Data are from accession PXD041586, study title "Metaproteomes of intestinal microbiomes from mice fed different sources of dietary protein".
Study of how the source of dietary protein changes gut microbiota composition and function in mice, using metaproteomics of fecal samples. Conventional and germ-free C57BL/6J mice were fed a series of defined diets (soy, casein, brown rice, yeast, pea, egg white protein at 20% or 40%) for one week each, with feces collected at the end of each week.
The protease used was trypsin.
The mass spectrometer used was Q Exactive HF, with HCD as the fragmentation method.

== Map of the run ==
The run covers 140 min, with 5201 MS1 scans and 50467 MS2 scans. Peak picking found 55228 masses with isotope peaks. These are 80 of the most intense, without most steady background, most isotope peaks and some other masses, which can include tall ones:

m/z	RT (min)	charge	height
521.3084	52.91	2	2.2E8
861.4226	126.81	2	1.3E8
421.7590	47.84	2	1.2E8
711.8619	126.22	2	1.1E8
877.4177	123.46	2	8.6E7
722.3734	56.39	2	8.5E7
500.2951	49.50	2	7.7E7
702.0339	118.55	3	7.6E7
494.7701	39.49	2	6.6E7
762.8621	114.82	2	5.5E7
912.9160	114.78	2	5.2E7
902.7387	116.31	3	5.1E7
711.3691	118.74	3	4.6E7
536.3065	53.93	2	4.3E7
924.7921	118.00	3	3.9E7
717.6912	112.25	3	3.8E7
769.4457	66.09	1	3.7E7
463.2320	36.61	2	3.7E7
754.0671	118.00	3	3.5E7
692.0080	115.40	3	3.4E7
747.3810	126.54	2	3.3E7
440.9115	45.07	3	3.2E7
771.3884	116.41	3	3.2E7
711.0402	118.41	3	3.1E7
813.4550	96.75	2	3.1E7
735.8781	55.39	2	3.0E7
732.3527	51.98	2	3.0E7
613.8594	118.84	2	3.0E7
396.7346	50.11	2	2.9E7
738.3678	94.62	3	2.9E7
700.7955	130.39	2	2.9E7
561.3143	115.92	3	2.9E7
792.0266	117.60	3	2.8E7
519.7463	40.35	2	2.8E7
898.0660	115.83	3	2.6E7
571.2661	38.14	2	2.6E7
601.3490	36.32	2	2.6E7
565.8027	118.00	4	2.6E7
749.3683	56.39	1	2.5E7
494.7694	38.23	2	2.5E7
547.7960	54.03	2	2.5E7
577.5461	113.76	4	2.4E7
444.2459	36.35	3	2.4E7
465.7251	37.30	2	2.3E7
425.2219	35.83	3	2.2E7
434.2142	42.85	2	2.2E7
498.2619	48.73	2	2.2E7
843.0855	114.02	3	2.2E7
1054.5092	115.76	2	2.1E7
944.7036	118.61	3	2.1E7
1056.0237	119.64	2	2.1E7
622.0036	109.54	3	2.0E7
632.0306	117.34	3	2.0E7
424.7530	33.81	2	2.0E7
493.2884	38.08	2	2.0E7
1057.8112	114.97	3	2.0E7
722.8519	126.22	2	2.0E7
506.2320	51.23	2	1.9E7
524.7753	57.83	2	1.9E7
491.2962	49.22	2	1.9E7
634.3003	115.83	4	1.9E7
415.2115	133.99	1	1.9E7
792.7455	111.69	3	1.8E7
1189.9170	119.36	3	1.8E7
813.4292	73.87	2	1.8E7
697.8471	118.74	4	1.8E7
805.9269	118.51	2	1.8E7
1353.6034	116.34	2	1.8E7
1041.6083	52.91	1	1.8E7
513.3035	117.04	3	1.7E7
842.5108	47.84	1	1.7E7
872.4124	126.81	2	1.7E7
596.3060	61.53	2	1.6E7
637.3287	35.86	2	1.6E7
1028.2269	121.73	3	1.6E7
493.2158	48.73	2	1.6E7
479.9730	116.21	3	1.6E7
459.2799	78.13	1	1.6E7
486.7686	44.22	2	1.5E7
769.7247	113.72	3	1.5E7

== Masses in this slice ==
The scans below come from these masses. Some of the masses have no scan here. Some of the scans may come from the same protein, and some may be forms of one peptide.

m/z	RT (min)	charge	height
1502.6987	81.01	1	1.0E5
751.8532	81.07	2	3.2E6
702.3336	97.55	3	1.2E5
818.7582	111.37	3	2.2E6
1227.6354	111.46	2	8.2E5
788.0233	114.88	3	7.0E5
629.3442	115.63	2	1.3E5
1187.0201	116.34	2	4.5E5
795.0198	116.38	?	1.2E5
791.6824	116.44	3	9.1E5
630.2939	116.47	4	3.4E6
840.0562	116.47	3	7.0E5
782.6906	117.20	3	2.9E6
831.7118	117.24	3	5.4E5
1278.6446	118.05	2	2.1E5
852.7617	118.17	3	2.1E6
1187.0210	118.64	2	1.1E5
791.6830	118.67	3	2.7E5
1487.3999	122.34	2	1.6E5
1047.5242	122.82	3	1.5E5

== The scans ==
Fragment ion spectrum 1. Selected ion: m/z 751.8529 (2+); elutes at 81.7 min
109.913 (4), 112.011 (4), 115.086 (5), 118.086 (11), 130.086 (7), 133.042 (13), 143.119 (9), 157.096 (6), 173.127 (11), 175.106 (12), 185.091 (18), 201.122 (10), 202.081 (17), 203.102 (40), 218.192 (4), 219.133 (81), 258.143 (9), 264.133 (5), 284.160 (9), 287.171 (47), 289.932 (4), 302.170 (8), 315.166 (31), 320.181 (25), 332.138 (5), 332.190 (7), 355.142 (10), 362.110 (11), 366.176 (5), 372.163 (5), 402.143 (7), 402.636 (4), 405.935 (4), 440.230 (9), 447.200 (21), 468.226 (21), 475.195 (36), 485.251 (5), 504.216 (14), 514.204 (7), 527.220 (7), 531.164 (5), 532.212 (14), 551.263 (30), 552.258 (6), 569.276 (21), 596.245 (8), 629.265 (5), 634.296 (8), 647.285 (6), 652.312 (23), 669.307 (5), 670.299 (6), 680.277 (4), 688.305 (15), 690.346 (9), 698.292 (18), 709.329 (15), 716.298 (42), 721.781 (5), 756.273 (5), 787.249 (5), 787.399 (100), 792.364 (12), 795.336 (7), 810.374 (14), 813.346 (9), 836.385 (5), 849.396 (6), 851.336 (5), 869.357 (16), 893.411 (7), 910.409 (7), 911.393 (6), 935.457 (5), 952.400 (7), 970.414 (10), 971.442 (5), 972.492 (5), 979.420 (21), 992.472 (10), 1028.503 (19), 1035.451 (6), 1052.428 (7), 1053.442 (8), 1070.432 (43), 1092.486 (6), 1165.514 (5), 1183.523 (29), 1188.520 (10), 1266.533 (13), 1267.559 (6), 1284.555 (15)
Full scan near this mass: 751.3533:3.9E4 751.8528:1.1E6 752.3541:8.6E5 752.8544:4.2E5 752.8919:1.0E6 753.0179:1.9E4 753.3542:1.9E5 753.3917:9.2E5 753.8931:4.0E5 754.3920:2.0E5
Interpretation: SGGIC(cam)GPSPPC(cam)ITTV 0.99
Protein: Keratin, type II cuticular Hb6 (Krt86, P97861, Mus musculus) (or a close relative), a common contaminant
Ions assigned: y1 (118.086); imm C(cam) (133.042); int. PS-CO (157.096); int. TT-CO (175.106); int. PS (185.091); y2-H2O (201.122); b3 (202.081); int. TT (203.102); y2 (219.133); a4 (287.171); y3-H2O (302.170); b4 (315.166); y3 (320.181); int. PPC(cam) (355.142); int. C(cam)GPS (402.143); a5 (447.200); int. PPC(cam)I (468.226); b5 (475.195); b6-H2O (514.204); b6 (532.212); int. PPC(cam)IT (569.276); b7 (629.265); int. PSPPC(cam)I (652.312); a8 (688.305); y6 (690.346); b8-H2O (698.292); b8 (716.298); y7 (787.399); b9-H2O (795.336); b9 (813.346); b10 (910.409); y10 (1028.503); b11-H2O (1052.428); b11 (1070.432); b12-H2O (1165.514); b12 (1183.523); y11 (1188.520); b13 (1284.555)

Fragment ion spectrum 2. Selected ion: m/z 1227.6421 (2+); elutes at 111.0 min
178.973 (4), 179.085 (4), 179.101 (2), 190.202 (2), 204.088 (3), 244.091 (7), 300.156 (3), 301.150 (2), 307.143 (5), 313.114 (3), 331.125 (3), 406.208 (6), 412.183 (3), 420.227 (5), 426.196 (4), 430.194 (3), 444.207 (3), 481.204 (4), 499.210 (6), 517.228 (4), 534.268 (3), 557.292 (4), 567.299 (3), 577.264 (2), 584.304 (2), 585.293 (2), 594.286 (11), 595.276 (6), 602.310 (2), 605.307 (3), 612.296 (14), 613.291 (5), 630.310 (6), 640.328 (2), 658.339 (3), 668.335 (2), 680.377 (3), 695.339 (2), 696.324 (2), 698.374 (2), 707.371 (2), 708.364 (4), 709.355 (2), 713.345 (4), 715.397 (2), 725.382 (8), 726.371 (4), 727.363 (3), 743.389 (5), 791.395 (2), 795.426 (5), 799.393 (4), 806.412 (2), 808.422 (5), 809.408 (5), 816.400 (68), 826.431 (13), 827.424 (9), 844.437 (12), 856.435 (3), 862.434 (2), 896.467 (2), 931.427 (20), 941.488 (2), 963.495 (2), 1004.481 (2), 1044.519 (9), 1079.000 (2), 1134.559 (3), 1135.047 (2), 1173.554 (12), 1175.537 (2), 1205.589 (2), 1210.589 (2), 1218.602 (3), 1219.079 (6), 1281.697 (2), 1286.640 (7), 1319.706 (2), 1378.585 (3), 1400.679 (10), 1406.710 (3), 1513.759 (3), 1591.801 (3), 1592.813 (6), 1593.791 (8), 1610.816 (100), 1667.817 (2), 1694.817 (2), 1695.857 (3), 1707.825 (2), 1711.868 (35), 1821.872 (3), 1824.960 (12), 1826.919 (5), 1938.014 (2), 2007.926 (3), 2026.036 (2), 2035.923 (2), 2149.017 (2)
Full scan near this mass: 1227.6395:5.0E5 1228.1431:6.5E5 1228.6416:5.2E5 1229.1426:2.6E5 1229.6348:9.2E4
Interpretation: SVNESLLTPLNLEIDPNAQC(cam)VK 0.90
Protein: Keratin, type II cuticular Hb6 (Krt86, P97861, Mus musculus) (or a close relative), a common contaminant
Ions assigned: int. NE (244.091); b3 (301.150); int. NES-H2O (313.114); int. NES (331.125); y3 (406.208); b4-H2O (412.183); b4 (430.194); int. NESL (444.207); b5-H2O (499.210); b5 (517.228); y4 (534.268); a6 (602.310); y5 (605.307); b6-H2O (612.296); b6-NH3 (613.291); b6 (630.310); a7 (715.397); b7-H2O (725.382); b7-NH3 (726.371); b7 (743.389); y7 (816.400); b8-H2O (826.431); b8-NH3 (827.424); b8 (844.437); y15^2+ (856.435); y8 (931.427); b9 (941.488); y9 (1044.519); y20^2+ (1134.559); y10 (1173.554); p-H2O^2+ (1218.602); b12 (1281.697); y11 (1286.640); y12 (1400.679); y13 (1513.759); y14-H2O (1592.813); y14-NH3 (1593.791); y14 (1610.816); y15-NH3 (1694.817); y15 (1711.868); y16 (1824.960); y17 (1938.014)

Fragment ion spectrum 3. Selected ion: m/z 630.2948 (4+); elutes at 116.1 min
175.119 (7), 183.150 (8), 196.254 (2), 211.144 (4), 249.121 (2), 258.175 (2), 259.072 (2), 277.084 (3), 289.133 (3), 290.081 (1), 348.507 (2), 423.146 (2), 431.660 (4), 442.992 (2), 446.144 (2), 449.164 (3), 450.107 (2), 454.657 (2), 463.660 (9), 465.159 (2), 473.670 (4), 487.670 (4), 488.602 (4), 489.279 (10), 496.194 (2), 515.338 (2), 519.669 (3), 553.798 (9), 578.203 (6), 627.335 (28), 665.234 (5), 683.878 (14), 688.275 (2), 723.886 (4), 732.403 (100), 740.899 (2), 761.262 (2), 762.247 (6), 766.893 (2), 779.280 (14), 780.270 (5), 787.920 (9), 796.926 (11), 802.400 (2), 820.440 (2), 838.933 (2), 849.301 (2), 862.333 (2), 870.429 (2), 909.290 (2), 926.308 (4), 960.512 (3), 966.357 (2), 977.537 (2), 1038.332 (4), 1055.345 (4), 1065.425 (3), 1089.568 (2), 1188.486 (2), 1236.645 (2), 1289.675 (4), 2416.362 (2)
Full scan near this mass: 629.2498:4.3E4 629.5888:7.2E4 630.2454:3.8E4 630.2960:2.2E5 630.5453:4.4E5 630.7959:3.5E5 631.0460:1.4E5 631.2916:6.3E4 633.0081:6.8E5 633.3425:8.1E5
Interpretation: KC(cam)C(cam)ESNM(ox)EPLFEGYIEALRR 0.99
Protein: Keratin, type II cuticular Hb6 (Krt86, P97861, Mus musculus) (or a close relative), a common contaminant
Ions assigned: y1 (175.119); int. PL-CO (183.150); int. PL (211.144); y4^2+ (258.175); int. M(ox)E-H2O (259.072); int. M(ox)E (277.084); b2 (289.133); int. C(cam)E (290.081); b3 (449.164); int. C(cam)C(cam)E (450.107); b7-H2O^2+ (454.657); b7^2+ (463.660); y12^3+ (488.602); y8^2+ (489.279); y4 (515.338); b8-NH3^2+ (519.669); y9^2+ (553.798); b4 (578.203); y10^2+ (627.335); b5 (665.234); y11^2+ (683.878); y12-NH3^2+ (723.886); y12^2+ (732.403); b6-H2O (761.262); b6-NH3 (762.247); b6 (779.280); y13-H2O^2+ (787.920); y13^2+ (796.926); y14^2+ (870.429); b7-NH3 (909.290); b7 (926.308); y8-NH3 (960.512); y8 (977.537); b8-NH3 (1038.332); b8 (1055.345); y9-NH3 (1089.568); y10-NH3 (1236.645)

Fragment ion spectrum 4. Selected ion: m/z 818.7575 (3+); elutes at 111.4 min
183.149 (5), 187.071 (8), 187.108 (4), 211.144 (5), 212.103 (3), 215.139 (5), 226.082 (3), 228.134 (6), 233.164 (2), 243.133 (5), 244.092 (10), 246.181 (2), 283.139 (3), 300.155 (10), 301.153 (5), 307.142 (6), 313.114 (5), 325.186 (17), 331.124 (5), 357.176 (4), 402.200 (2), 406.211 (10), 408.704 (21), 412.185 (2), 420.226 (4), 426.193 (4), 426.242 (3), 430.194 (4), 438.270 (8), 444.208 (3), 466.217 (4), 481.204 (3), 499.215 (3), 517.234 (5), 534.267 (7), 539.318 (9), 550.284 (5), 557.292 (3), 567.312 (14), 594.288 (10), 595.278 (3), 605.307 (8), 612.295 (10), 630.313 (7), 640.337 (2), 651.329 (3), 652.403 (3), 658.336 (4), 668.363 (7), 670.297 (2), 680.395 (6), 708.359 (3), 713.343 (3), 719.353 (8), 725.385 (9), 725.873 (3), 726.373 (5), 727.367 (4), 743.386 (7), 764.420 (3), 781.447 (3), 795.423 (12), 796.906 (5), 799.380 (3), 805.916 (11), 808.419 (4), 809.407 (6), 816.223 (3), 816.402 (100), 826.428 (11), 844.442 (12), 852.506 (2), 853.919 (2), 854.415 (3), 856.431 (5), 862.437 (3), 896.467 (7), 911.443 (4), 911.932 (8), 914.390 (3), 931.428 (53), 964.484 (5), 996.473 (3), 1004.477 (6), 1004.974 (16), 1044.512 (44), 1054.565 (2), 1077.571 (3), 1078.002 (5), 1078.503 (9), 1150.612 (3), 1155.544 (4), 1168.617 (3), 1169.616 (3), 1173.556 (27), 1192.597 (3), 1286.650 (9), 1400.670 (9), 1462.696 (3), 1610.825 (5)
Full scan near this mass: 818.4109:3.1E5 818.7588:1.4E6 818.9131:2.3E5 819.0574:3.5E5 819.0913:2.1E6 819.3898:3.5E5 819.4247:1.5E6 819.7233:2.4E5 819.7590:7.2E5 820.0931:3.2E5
The same neutral mass as scan 2, at another charge and at about the same time. Shared peaks include that scan's y7, y8, y9, y10, y11, y12, y14 and y15^2+.
Interpretation: SVNESLLTPLNLEIDPNAQC(cam)VK 0.99
Protein: Keratin, type II cuticular Hb6 (Krt86, P97861, Mus musculus) (or a close relative), a common contaminant
Ions assigned: int. PL-CO (183.149); b2 (187.108); int. PL (211.144); int. PN (212.103); int. LT (215.139); int. NE-H2O (226.082); int. LN (228.134); int. LE (243.133); int. NE (244.092); y2 (246.181); b3-H2O (283.139); b3 (301.153); int. NES-H2O (313.114); int. PLN (325.186); int. NES (331.124); int. NLE (357.176); a4 (402.200); y3 (406.211); y7^2+ (408.704); b4-H2O (412.185); b4 (430.194); int. PLNL (438.270); int. NESL (444.208); y8^2+ (466.217); b5-H2O (499.215); b5 (517.234); y4 (534.267); int. PLNLE (567.312); y5 (605.307); b6-H2O (612.295); b6 (630.313); int. PNAQC(cam)V (670.297); int. PLNLEI (680.395); y6 (719.353); b7-H2O (725.385); b7-NH3 (726.373); b7 (743.386); y14-H2O^2+ (796.906); y7-NH3 (799.380); y14^2+ (805.916); y7 (816.402); b8-H2O (826.428); b8 (844.442); y15^2+ (856.431); y8-NH3 (914.390); y8 (931.428); y9 (1044.512); b10 (1054.565); y19^2+ (1077.571); b11-H2O (1150.612); y10-H2O (1155.544); b11 (1168.617); b11 isotope (1169.616); y10 (1173.556); y11 (1286.650); y12 (1400.670); y14 (1610.825)

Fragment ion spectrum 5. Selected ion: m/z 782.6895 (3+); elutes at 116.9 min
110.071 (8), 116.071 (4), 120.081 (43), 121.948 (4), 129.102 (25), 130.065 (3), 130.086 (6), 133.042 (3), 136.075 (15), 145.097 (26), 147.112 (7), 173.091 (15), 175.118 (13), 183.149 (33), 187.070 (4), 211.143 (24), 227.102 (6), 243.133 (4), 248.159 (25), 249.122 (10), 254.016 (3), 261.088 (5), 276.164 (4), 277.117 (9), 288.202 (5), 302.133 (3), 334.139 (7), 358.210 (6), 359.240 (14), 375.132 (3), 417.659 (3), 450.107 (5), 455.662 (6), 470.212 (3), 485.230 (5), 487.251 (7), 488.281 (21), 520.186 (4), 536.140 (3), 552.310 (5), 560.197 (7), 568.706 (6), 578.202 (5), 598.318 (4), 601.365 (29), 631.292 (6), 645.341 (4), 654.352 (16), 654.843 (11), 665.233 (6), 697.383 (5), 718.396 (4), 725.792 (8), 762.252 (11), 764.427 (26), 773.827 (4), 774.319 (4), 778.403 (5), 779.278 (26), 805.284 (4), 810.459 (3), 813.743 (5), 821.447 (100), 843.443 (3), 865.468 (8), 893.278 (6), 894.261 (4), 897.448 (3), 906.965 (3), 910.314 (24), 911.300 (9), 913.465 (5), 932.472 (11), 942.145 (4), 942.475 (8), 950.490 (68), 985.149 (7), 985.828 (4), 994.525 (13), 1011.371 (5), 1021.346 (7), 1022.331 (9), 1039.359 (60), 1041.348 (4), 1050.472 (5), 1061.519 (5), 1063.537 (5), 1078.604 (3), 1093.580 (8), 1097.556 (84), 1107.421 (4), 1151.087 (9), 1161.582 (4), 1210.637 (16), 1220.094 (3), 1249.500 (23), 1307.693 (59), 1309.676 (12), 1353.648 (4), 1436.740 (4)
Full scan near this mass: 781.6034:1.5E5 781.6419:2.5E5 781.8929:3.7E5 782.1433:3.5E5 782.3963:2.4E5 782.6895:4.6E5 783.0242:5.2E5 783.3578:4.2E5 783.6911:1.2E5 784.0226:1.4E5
Compared with scan 3, the neutral mass is about 172.10 Da lighter. The peaks in common include that scan's b4, b5, b6 and y1.
Interpretation: KC(cam)C(cam)ESNMEPLFEGYIEALR 0.99
Protein: Keratin, type II cuticular Hb6 (Krt86, P97861, Mus musculus) (or a close relative), a common contaminant
Ions assigned: imm F (120.081); imm C(cam) (133.042); imm Y (136.075); y1 (175.118); int. PL-CO (183.149); int. EG (187.070); int. PL (211.143); int. EP (227.102); int. IE (243.133); int. FE-CO (249.122); int. ME (261.088); int. FE (277.117); y2 (288.202); int. FEG (334.139); int. PLF (358.210); y3 (359.240); int. NME (375.132); int. C(cam)C(cam)E (450.107); b7^2+ (455.662); int. EPLF (487.251); y4 (488.281); b8^2+ (520.186); b4-H2O (560.197); b9^2+ (568.706); b4 (578.202); y5 (601.365); y11-H2O^2+ (645.341); y11^2+ (654.352); b5 (665.233); b6-NH3 (762.252); y6 (764.427); b6 (779.278); y7 (821.447); b7 (910.314); y8-H2O (932.472); y8 (950.490); a8 (1011.371); b8-H2O (1021.346); b8-NH3 (1022.331); b8 (1039.359); y9 (1097.556); y10 (1210.637); b10 (1249.500); y11 (1307.693); y12 (1436.740)

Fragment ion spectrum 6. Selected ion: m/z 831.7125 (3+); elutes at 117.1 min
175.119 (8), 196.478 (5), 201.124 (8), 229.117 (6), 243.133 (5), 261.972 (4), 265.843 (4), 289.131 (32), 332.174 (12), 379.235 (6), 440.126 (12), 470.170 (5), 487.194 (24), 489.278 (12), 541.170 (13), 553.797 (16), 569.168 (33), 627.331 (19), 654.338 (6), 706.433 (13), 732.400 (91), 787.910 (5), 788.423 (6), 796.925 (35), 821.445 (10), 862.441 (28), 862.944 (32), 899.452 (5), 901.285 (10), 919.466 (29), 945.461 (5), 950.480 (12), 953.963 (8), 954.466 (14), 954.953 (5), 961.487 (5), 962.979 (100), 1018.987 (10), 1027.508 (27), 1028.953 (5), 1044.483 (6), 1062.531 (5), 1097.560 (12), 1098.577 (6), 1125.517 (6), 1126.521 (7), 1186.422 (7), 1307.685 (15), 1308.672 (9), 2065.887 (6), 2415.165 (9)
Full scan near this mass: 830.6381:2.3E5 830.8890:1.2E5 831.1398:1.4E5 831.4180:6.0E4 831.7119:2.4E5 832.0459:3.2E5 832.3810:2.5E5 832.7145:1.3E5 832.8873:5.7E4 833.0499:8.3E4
Against scan 3, this peptide measures about 25.03 Da lighter. Recurring here: that scan's b2, y1, y8^2+, y9^2+, y10^2+, y12^2+ and y13^2+. Moved by the same mass: scan 3's b7 to 901.285.
Interpretation: KC(cam)C(triox)ESNMEPLFEGYIEALRR 0.75
Protein: Keratin, type II cuticular Hb6 (Krt86, P97861, Mus musculus) (or a close relative), a common contaminant, if the peptide is right
Ions assigned: y1 (175.119); int. IE (243.133); b2 (289.131); y6^2+ (379.235); b3 (440.126); y8^2+ (489.278); a4 (541.170); y9^2+ (553.797); b4 (569.168); y10^2+ (627.331); y12^2+ (732.400); y13-H2O^2+ (787.910); y13-NH3^2+ (788.423); y13^2+ (796.925); y14^2+ (862.441); y14^2+ isotope (862.944); b7 (901.285); y15^2+ (919.466); y16-H2O^2+ (953.963); y16-NH3^2+ (954.466); y16^2+ (962.979); y17-NH3^2+ (1018.987); y17^2+ (1027.508)

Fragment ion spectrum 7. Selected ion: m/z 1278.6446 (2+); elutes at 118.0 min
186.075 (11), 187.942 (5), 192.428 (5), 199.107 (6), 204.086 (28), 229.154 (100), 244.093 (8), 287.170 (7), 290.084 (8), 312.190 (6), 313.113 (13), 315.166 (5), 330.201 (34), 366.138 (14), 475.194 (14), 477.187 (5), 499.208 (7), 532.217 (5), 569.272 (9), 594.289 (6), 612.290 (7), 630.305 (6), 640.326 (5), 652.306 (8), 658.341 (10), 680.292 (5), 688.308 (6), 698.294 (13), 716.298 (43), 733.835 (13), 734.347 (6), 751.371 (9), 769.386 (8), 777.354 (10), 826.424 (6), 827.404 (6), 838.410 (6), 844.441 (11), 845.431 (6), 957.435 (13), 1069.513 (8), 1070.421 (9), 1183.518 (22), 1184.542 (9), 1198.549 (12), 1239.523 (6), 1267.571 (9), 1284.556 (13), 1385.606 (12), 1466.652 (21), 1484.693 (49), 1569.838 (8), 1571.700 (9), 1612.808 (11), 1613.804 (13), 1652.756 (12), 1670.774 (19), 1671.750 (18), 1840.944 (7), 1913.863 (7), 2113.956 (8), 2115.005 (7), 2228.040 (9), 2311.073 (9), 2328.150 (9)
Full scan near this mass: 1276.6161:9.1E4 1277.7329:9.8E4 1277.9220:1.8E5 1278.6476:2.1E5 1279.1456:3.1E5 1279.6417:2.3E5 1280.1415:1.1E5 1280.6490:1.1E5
Relative to scan 1, the neutral mass is about 1053.58 Da heavier. Shared peaks include scan 1's b4, b5, b6, b8, b11, b12 and b13. Shifted by that mass: scan 1's y7 to 1840.944 (y17 here).
Interpretation: SGGIC(cam)GPSPPC(cam)ITTVSVNESLLTPL 0.99
Protein: Keratin, type II cuticular Hb6 (Krt86, P97861, Mus musculus) (or a close relative), a common contaminant
Ions assigned: int. TP (199.107); y2 (229.154); int. NE (244.093); a4 (287.170); y3-H2O (312.190); b4 (315.166); y3 (330.201); b5 (475.194); b6 (532.217); int. PPC(cam)IT (569.272); int. PSPPC(cam)I (652.306); a8 (688.308); b8-H2O (698.294); b8 (716.298); b11 (1070.421); b12 (1183.518); b13 (1284.556); b14 (1385.606); b15-H2O (1466.652); b15 (1484.693); b16 (1571.700); b17-H2O (1652.756); b17 (1670.774); y17 (1840.944); b19 (1913.863); b21 (2113.956); b23-NH3 (2311.073); b23 (2328.150)

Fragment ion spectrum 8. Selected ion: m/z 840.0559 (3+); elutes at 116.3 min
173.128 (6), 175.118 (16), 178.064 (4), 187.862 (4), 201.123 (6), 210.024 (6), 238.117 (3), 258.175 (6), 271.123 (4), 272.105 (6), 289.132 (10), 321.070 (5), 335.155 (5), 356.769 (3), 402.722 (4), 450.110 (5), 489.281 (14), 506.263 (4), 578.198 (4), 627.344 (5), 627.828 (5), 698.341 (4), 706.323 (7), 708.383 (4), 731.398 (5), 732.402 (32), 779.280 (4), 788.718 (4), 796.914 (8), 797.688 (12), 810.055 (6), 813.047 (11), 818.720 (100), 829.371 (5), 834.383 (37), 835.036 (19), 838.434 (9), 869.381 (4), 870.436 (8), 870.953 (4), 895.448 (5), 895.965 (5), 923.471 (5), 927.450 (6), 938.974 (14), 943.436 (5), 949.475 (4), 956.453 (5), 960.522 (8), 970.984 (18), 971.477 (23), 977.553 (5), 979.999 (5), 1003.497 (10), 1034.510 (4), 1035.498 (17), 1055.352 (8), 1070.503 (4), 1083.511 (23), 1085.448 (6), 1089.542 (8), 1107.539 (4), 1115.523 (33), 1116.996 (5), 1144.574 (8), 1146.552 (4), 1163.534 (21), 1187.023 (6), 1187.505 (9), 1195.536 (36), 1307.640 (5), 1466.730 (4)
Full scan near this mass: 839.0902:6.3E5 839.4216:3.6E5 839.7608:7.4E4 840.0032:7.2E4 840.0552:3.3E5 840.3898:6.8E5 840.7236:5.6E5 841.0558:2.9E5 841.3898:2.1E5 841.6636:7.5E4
Same neutral mass as scan 3, in a different charge state and at about the same time. The peaks in common include scan 3's y1, y4^2+, y8, y8^2+, y10^2+, y12^2+, y13^2+ and y14^2+.
Interpretation: KC(cam)C(cam)ESNM(ox)EPLFEGYIEALRR 0.99
Protein: Keratin, type II cuticular Hb6 (Krt86, P97861, Mus musculus) (or a close relative), a common contaminant
Ions assigned: y1 (175.118); y4^2+ (258.175); b2-H2O (271.123); b2-NH3 (272.105); b2 (289.132); int. C(cam)C(cam) (321.070); int. C(cam)C(cam)E (450.110); y8^2+ (489.281); b4 (578.198); y10^2+ (627.344); y12^2+ (732.402); b6 (779.280); y13^2+ (796.914); p-CH4SO^3+ (818.720); p-NH3^3+ (834.383); y14^2+ (870.436); y15^2+ (927.450); y16-CH4SO^2+ (938.974); y8-NH3 (960.522); y16^2+ (970.984); y16^2+ isotope (971.477); y8 (977.553); y17-CH4SO^2+ (1003.497); y17^2+ (1035.498); b8 (1055.352); y18-CH4SO^2+ (1083.511); b18-H2O^2+ (1085.448); y18^2+ (1115.523); b19-H2O^2+ (1163.534); y19-NH3^2+ (1187.023); y19^2+ (1195.536)

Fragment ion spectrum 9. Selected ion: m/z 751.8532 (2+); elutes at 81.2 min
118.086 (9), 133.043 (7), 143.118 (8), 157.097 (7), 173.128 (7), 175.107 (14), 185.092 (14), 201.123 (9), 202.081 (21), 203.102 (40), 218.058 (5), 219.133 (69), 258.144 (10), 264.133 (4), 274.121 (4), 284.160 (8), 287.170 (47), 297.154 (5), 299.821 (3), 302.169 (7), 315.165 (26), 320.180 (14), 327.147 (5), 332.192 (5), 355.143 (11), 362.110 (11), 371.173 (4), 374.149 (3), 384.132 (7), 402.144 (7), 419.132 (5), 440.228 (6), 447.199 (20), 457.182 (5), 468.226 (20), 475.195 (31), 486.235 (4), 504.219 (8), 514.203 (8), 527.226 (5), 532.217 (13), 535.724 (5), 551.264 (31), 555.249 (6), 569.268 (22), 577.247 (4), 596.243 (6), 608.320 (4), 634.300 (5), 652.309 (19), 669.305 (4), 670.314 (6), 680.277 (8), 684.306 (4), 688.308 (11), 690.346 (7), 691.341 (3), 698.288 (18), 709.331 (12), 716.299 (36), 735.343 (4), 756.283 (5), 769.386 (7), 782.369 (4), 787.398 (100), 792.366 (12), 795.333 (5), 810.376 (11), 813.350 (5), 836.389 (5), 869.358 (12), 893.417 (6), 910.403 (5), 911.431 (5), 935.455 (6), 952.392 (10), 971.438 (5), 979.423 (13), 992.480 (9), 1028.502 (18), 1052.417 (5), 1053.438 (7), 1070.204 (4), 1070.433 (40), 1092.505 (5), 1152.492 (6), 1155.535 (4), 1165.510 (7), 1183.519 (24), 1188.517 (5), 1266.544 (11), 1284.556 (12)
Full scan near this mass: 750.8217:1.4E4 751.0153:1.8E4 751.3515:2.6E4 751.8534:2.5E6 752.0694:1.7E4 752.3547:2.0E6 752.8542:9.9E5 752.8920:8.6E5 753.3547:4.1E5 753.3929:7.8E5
Same precursor as scan 1 and at about the same time. The peaks in common include that scan's b12, b13, y1, y2, y3, y6, y7 and y10.
Interpretation: SGGIC(cam)GPSPPC(cam)ITTV 0.99
Protein: Keratin, type II cuticular Hb6 (Krt86, P97861, Mus musculus) (or a close relative), a common contaminant
Ions assigned: y1 (118.086); imm C(cam) (133.043); int. PS-CO (157.097); int. TT-CO (175.107); int. PS (185.092); y2-H2O (201.123); b3 (202.081); int. TT (203.102); int. C(cam)G (218.058); y2 (219.133); int. IC(cam) (274.121); a4 (287.170); b4-H2O (297.154); y3-H2O (302.169); b4 (315.165); y3 (320.180); int. PPC(cam) (355.143); int. PC(cam)I (371.173); int. C(cam)GPS (402.144); a5 (447.199); b5-H2O (457.182); int. PPC(cam)I (468.226); b5 (475.195); a6 (504.219); b6-H2O (514.203); b6 (532.217); int. PPC(cam)IT (569.268); int. PSPPC(cam)I (652.309); a8 (688.308); y6 (690.346); b8-H2O (698.288); b8 (716.299); y7-H2O (769.386); y7 (787.398); b9 (813.350); b10 (910.403); y10 (1028.502); b11-H2O (1052.417); b11 (1070.433); b12-H2O (1165.510); b12 (1183.519); b13-H2O (1266.544); b13 (1284.556)

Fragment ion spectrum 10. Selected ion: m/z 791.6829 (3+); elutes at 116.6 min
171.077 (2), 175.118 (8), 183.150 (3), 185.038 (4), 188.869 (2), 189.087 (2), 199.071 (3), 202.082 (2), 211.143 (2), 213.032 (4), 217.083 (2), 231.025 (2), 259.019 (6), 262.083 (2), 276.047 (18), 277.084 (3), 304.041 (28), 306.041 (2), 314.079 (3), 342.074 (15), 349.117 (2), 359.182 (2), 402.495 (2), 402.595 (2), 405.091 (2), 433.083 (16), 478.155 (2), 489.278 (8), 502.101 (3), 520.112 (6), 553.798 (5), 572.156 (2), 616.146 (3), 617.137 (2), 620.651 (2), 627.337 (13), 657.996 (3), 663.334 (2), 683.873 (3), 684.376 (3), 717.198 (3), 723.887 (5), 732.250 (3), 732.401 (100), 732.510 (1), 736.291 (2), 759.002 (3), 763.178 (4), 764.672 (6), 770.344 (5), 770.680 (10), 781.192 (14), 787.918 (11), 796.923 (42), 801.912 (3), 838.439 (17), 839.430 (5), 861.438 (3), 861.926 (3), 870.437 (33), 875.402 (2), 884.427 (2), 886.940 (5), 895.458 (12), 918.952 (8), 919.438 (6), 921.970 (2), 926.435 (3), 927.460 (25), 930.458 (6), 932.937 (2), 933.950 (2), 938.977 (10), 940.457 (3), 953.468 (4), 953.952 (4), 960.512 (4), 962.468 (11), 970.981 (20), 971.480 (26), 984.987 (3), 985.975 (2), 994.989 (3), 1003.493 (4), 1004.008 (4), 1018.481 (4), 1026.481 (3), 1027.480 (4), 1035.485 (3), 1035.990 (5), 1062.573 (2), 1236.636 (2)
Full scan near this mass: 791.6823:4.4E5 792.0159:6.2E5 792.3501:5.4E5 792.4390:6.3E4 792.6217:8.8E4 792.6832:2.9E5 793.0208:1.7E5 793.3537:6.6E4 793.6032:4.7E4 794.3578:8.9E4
Relative to scan 8, this peptide measures about 145.12 Da lighter. Shared peaks include scan 8's y1, y8^2+, y10^2+, y12^2+, y13^2+, y14^2+, y15^2+ and y16^2+. Shifted by that mass: that scan's b4 to 433.083 (b3 here).
Interpretation: C(pyrocam)C(cam)ESNM(ox)EPLFEGYIEALRR 0.90
Protein: Keratin, type II cuticular Hb6 (Krt86, P97861, Mus musculus) (or a close relative), a common contaminant
Ions assigned: y1 (175.118); int. PL-CO (183.150); int. ES-CO (189.087); int. ES-H2O (199.071); int. SN (202.082); int. PL (211.143); int. ES (217.083); int. NM(ox) (262.083); a2 (276.047); int. M(ox)E (277.084); b2 (304.041); int. SNM(ox) (349.117); a3 (405.091); b3 (433.083); int. ESNM(ox) (478.155); y8^2+ (489.278); b4-H2O (502.101); b4 (520.112); y9^2+ (553.798); b5-H2O (616.146); b5-NH3 (617.137); y10^2+ (627.337); y11^2+ (683.873); y11^2+ isotope (684.376); b6-CH4SO (717.198); y12-NH3^2+ (723.887); y12^2+ (732.401); b6-H2O (763.178); p-CH4SO^3+ (770.344); p-CH4SO^3+ isotope (770.680); b6 (781.192); y13-H2O^2+ (787.918); y13^2+ (796.923); y14-CH4SO^2+ (838.439); y14-H2O^2+ (861.438); y14-NH3^2+ (861.926); y14^2+ (870.437); y15-CH4SO^2+ (895.458); y15-NH3^2+ (918.952); y15^2+ (927.460); y16-CH4SO^2+ (938.977); y16-NH3^2+ (962.468); y16^2+ (970.981); y16^2+ isotope (971.480); y10-NH3 (1236.636)

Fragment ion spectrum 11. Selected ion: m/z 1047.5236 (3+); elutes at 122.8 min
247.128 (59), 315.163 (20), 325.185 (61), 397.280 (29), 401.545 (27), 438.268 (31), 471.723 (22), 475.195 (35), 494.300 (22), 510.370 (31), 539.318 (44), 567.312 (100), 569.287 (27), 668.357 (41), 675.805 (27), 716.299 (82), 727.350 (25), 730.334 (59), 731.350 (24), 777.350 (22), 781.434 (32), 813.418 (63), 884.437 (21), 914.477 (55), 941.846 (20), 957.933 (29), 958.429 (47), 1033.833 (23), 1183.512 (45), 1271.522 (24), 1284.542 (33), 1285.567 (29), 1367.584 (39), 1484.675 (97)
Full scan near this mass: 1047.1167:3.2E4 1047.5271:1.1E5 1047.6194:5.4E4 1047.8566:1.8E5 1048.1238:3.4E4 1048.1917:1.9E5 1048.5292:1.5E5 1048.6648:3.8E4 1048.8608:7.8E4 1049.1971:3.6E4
Against scan 7, this peptide measures about 584.27 Da heavier. Shared peaks include scan 7's b4, b5, b8, b12, b13 and b15. Shifted by that mass: that scan's y2 to 813.418 (y7 here), y3 to 914.477 (y8 here).
Interpretation: SGGIC(cam)GPSPPC(cam)ITTVSVNESLLTPLNLEID 0.60
Protein: Keratin, type II cuticular Hb6 (Krt86, P97861, Mus musculus) (or a close relative), a common contaminant, if the peptide is right
Ions assigned: y2 (247.128); b4 (315.163); int. PLN (325.185); int. PLNL (438.268); b5 (475.195); int. PLNLE (567.312); b8 (716.299); y7 (813.418); y8 (914.477); b12 (1183.512); b13 (1284.542); b14-H2O (1367.584); b15 (1484.675)

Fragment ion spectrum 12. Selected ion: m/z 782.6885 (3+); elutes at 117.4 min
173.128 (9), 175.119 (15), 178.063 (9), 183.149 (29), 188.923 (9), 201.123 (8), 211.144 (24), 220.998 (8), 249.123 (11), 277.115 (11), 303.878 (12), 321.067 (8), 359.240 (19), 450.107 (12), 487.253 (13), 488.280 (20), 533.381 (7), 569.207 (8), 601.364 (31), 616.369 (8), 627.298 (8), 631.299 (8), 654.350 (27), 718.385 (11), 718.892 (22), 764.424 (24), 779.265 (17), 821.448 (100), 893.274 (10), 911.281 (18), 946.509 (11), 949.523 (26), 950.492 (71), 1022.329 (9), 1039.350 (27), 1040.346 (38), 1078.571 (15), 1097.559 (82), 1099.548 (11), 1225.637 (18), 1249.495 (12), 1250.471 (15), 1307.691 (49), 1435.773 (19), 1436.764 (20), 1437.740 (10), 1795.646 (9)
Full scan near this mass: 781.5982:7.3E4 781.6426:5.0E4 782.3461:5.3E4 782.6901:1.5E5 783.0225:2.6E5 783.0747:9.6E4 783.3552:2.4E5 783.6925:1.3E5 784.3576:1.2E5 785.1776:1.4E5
Same precursor as scan 5 and at about the same time. Shared peaks include that scan's y4, y5, y6, y7, y8, y9, y11 and y11^2+.
Interpretation: KC(cam)C(cam)ESNMEPLFEGYIEALR 0.99
Protein: Keratin, type II cuticular Hb6 (Krt86, P97861, Mus musculus) (or a close relative), a common contaminant
Ions assigned: y1 (175.119); int. PL-CO (183.149); int. PL (211.144); int. FE-CO (249.123); int. FE (277.115); int. C(cam)C(cam) (321.067); y3 (359.240); int. C(cam)C(cam)E (450.107); int. EPLF (487.253); y4 (488.280); y5 (601.364); y11^2+ (654.350); y6 (764.424); y7 (821.448); y8 (950.492); b8-NH3 (1022.329); b8 (1039.350); y9 (1097.559); b10 (1249.495); y11 (1307.691)

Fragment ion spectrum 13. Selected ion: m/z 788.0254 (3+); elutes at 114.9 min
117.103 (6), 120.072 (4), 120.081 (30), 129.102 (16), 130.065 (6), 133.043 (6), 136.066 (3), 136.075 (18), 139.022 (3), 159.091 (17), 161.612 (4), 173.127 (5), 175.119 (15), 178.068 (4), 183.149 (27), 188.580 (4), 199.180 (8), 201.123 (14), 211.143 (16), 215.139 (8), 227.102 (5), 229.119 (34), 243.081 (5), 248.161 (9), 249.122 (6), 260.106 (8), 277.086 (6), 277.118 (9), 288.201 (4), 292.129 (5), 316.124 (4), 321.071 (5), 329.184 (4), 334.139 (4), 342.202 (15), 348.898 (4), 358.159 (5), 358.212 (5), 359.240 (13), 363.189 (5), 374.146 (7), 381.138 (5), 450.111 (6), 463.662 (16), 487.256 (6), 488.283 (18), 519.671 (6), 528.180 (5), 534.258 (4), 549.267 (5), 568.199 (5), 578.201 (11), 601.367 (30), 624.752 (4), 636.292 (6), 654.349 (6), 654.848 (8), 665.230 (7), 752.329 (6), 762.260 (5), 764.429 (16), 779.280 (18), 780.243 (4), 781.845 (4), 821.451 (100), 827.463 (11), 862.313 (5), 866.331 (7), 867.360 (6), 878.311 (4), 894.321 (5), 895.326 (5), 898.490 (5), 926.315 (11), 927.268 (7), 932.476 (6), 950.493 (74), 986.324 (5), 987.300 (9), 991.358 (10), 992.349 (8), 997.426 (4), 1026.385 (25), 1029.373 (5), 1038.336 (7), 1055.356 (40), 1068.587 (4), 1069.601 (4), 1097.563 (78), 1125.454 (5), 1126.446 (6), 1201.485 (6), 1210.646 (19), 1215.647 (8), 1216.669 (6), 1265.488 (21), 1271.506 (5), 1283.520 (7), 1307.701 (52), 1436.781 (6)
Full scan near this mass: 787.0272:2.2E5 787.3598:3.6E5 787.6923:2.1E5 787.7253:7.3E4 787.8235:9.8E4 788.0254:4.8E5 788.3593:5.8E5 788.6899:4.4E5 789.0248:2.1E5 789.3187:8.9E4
Against scan 5, this peptide measures about 16.01 Da heavier. The peaks in common include scan 5's y5, y6, y7, y8, y9, y10, y11 and y11^2+. Shifted by that mass, divided by the ion's charge: that scan's b7 to 926.315, b7^2+ to 463.662, b8 to 1055.356, b8^2+ to 528.180, b10 to 1265.488.
Interpretation: KC(cam)C(cam)ESNM(ox)EPLFEGYIEALR 0.99
Protein: Keratin, type II cuticular Hb6 (Krt86, P97861, Mus musculus) (or a close relative), a common contaminant
Ions assigned: imm F (120.081); imm C(cam) (133.043); b2-H2O^2+ (136.066); imm Y (136.075); y1 (175.119); int. PL-CO (183.149); int. PL (211.143); int. EP (227.102); int. FE-CO (249.122); int. M(ox)E (277.086); int. FE (277.118); y2 (288.201); int. FEG (334.139); int. PLF (358.212); y3 (359.240); b6-H2O^2+ (381.138); int. C(cam)C(cam)E (450.111); b7^2+ (463.662); int. EPLF (487.256); y4 (488.283); b8-NH3^2+ (519.671); b8^2+ (528.180); b9-NH3^2+ (568.199); b4 (578.201); y5 (601.367); y11^2+ (654.349); y11^2+ isotope (654.848); b5 (665.230); b6-NH3 (762.260); y6 (764.429); b6 (779.280); y7 (821.451); b7-CH4SO (862.313); b7 (926.315); y8-H2O (932.476); y8 (950.493); b8-CH4SO (991.358); b8-NH3 (1038.336); b8 (1055.356); y9 (1097.563); y10 (1210.646); b10 (1265.488); y11 (1307.701)
Probable second peptide in the scan: VEILYQGSWGTVC(cam)DDSWDTK, 3+, precursor 787.03. Ions: b2 (229.119); y2 (248.161); b3 (342.202); y3 (363.189); y4 (549.267); y8 (1026.385); y9 (1125.454); y11 (1283.520)

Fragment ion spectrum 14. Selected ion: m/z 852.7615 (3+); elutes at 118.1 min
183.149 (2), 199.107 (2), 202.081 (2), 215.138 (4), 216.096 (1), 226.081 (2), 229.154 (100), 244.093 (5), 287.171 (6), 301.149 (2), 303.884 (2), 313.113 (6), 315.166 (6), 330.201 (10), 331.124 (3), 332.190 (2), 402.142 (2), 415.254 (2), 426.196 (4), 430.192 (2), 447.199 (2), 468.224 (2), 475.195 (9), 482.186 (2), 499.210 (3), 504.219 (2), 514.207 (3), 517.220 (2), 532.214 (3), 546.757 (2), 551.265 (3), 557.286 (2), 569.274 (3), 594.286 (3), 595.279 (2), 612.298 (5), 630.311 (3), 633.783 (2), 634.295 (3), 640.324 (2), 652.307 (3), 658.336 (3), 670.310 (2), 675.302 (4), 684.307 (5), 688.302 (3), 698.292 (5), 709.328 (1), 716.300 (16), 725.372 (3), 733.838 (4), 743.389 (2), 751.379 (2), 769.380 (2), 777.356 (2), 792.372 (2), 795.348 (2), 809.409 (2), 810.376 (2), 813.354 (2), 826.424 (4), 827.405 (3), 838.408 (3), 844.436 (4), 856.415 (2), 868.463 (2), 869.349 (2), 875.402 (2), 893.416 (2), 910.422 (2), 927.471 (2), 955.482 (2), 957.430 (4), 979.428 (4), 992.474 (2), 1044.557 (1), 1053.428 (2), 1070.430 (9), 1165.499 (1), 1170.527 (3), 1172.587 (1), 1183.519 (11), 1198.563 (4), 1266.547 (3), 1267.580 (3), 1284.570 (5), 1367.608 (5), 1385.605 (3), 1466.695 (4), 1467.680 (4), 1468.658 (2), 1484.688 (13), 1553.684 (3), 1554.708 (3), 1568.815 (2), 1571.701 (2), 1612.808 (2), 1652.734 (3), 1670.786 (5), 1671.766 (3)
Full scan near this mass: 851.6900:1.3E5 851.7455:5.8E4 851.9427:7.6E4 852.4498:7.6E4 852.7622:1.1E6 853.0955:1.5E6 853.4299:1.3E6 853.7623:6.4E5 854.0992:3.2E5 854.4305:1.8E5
The same neutral mass as scan 7, at another charge and at about the same time. The peaks in common include that scan's b12, b13, b14, b15, b16, b17, y2 and y3.
Interpretation: SGGIC(cam)GPSPPC(cam)ITTVSVNESLLTPL 0.99
Protein: Keratin, type II cuticular Hb6 (Krt86, P97861, Mus musculus) (or a close relative), a common contaminant
Ions assigned: int. TP (199.107); b3 (202.081); int. IT (215.138); int. NE-CO (216.096); int. NE-H2O (226.081); y2 (229.154); int. NE (244.093); a4 (287.171); int. SVN (301.149); int. NES-H2O (313.113); b4 (315.166); y3 (330.201); int. NES (331.124); int. C(cam)GPS (402.142); int. ITTV (415.254); int. SVNE (430.192); a5 (447.199); int. PPC(cam)I (468.224); b5 (475.195); a6 (504.219); b6-H2O (514.207); b6 (532.214); int. PPC(cam)IT (569.274); int. PSPPC(cam)I (652.307); a8 (688.302); b8-H2O (698.292); b8 (716.300); b9-H2O (795.348); b9 (813.354); y8-H2O (868.463); b11 (1070.430); b12-H2O (1165.499); b12 (1183.519); b13-H2O (1266.547); b13 (1284.570); b14-H2O (1367.608); b14 (1385.605); b15 (1484.688); b16-H2O (1553.684); b16 (1571.701); b17 (1670.786)

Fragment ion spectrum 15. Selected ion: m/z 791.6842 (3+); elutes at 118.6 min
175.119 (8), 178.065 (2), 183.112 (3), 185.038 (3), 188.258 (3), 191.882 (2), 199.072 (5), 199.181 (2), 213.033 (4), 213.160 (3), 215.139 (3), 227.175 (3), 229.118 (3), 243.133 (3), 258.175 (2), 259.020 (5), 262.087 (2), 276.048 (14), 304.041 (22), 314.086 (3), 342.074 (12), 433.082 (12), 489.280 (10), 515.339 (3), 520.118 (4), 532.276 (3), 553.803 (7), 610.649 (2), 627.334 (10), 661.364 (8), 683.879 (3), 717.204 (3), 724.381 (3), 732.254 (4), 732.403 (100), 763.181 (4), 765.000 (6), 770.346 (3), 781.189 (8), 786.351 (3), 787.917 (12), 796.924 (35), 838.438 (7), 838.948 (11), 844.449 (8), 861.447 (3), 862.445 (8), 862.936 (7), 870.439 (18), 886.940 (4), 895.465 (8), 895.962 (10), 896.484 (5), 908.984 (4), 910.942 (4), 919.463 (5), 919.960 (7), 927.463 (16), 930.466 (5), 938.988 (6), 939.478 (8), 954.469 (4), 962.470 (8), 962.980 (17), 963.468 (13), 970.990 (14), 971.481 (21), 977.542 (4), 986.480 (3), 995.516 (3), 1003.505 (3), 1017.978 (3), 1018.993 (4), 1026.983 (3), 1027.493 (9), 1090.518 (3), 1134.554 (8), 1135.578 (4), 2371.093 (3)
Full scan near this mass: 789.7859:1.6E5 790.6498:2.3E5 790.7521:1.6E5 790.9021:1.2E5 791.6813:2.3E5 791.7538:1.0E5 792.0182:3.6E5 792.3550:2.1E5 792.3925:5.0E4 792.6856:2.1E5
Same precursor as scan 10, but 2 min later. The peaks in common include that scan's y9^2+, y10^2+, y11^2+, y12^2+, y13^2+, y14^2+, y15^2+ and y16^2+.
Interpretation: C(pyrocam)C(cam)ESNM(ox)EPLFEGYIEALRR 0.90
Protein: Keratin, type II cuticular Hb6 (Krt86, P97861, Mus musculus) (or a close relative), a common contaminant
Ions assigned: y1 (175.119); int. IE-CO (215.139); int. IE (243.133); y4^2+ (258.175); int. NM(ox) (262.087); a2 (276.048); b2 (304.041); b3 (433.082); y8^2+ (489.280); y4 (515.339); b4 (520.118); y9^2+ (553.803); y10^2+ (627.334); y11^2+ (683.879); y12^2+ (732.403); b6-H2O (763.181); p-CH4SO^3+ (770.346); b6 (781.189); y13-H2O^2+ (787.917); y13^2+ (796.924); y14-CH4SO^2+ (838.438); y14-H2O^2+ (861.447); y14^2+ (870.439); y15-CH4SO^2+ (895.465); y15-CH4SO^2+ isotope (895.962); y15^2+ (927.463); y16-NH3^2+ (962.470); y16^2+ (970.990); y8 (977.542); y17-NH3^2+ (1026.983)

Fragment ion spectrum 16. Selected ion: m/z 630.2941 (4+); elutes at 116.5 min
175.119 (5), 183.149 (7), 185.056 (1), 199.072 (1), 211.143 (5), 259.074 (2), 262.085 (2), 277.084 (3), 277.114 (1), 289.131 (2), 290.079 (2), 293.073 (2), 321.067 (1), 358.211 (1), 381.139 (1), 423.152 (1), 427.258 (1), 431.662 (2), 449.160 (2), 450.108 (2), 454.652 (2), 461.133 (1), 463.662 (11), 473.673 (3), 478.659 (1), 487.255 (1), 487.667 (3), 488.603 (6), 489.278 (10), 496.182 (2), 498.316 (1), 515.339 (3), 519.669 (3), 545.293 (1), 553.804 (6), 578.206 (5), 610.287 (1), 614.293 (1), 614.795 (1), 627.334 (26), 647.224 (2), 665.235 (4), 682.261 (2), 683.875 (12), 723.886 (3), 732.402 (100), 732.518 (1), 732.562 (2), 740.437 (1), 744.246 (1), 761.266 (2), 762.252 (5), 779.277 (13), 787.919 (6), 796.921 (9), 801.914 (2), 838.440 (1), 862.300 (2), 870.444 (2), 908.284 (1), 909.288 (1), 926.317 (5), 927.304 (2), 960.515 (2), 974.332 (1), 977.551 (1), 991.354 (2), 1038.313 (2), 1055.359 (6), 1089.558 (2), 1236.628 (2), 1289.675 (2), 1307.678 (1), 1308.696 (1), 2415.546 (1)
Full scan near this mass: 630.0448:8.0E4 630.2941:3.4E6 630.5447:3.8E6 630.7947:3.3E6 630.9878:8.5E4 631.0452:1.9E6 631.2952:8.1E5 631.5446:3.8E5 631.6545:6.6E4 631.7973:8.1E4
The same neutral mass as scan 8, in a different charge state and at about the same time. Shared peaks include that scan's b8, y1, y8, y8^2+, y10^2+, y12^2+, y13^2+ and y14^2+.
Interpretation: KC(cam)C(cam)ESNM(ox)EPLFEGYIEALRR 0.99
Protein: Keratin, type II cuticular Hb6 (Krt86, P97861, Mus musculus) (or a close relative), a common contaminant
Ions assigned: y1 (175.119); int. PL-CO (183.149); int. PL (211.143); int. M(ox)E-H2O (259.074); int. NM(ox) (262.085); int. M(ox)E (277.084); b2 (289.131); int. C(cam)E (290.079); int. C(cam)C(cam)-CO (293.073); int. C(cam)C(cam) (321.067); int. PLF (358.211); b6-H2O^2+ (381.139); b3 (449.160); int. C(cam)C(cam)E (450.108); b7-H2O^2+ (454.652); b7^2+ (463.662); int. EPLF (487.255); y12^3+ (488.603); y8^2+ (489.278); y4-NH3 (498.316); y4 (515.339); b8-NH3^2+ (519.669); y9-NH3^2+ (545.293); y9^2+ (553.804); b4 (578.206); p-CH4SO^4+ (614.293); y10^2+ (627.334); b5-H2O (647.224); b5 (665.235); y11^2+ (683.875); y12-NH3^2+ (723.886); y12^2+ (732.402); y6-NH3 (740.437); b6-H2O (761.266); b6-NH3 (762.252); b6 (779.277); y13-H2O^2+ (787.919); y13^2+ (796.921); y14-CH4SO^2+ (838.440); y14^2+ (870.444); b7-NH3 (909.288); b7 (926.317); y8-NH3 (960.515); y8 (977.551); b8-CH4SO (991.354); b8 (1055.359); y9-NH3 (1089.558); y10-NH3 (1236.628)

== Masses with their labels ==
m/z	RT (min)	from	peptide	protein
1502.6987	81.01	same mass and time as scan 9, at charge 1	SGGIC(cam)GPSPPC(cam)ITTV	Krt86 (or a close relative), a contaminant
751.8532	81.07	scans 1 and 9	SGGIC(cam)GPSPPC(cam)ITTV	Krt86 (or a close relative), a contaminant
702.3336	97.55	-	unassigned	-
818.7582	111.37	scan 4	SVNESLLTPLNLEIDPNAQC(cam)VK	Krt86 (or a close relative), a contaminant
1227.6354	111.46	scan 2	SVNESLLTPLNLEIDPNAQC(cam)VK	Krt86 (or a close relative), a contaminant
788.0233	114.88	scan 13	KC(cam)C(cam)ESNM(ox)EPLFEGYIEALR	Krt86 (or a close relative), a contaminant
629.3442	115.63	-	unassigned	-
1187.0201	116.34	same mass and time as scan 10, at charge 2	C(pyrocam)C(cam)ESNM(ox)EPLFEGYIEALRR	Krt86 (or a close relative), a contaminant
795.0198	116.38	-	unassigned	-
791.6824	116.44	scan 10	C(pyrocam)C(cam)ESNM(ox)EPLFEGYIEALRR	Krt86 (or a close relative), a contaminant
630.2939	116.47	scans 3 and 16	KC(cam)C(cam)ESNM(ox)EPLFEGYIEALRR	Krt86 (or a close relative), a contaminant
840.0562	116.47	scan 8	KC(cam)C(cam)ESNM(ox)EPLFEGYIEALRR	Krt86 (or a close relative), a contaminant
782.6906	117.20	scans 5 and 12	KC(cam)C(cam)ESNMEPLFEGYIEALR	Krt86 (or a close relative), a contaminant
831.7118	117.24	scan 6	KC(cam)C(triox)ESNMEPLFEGYIEALRR (uncertain)	Krt86 (or a close relative), a contaminant, if the peptide is right
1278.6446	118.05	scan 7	SGGIC(cam)GPSPPC(cam)ITTVSVNESLLTPL	Krt86 (or a close relative), a contaminant
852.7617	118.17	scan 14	SGGIC(cam)GPSPPC(cam)ITTVSVNESLLTPL	Krt86 (or a close relative), a contaminant
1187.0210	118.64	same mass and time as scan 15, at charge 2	C(pyrocam)C(cam)ESNM(ox)EPLFEGYIEALRR	Krt86 (or a close relative), a contaminant
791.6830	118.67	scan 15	C(pyrocam)C(cam)ESNM(ox)EPLFEGYIEALRR	Krt86 (or a close relative), a contaminant
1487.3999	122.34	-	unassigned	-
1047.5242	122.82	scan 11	SGGIC(cam)GPSPPC(cam)ITTVSVNESLLTPLNLEID (uncertain)	Krt86 (or a close relative), a contaminant, if the peptide is right

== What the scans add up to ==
- Scans 1, 2, 3, 4, 5, 7, 8, 9, 10, 12, 13, 14, 15 and 16: 6 peptides of Keratin, type II cuticular Hb6 (Krt86, P97861, Mus musculus), a common contaminant. These scans cover residues 67-103 and 145-164 of its 486 residues. Each could also come from a close relative. Scans 6 and 11 may belong here too.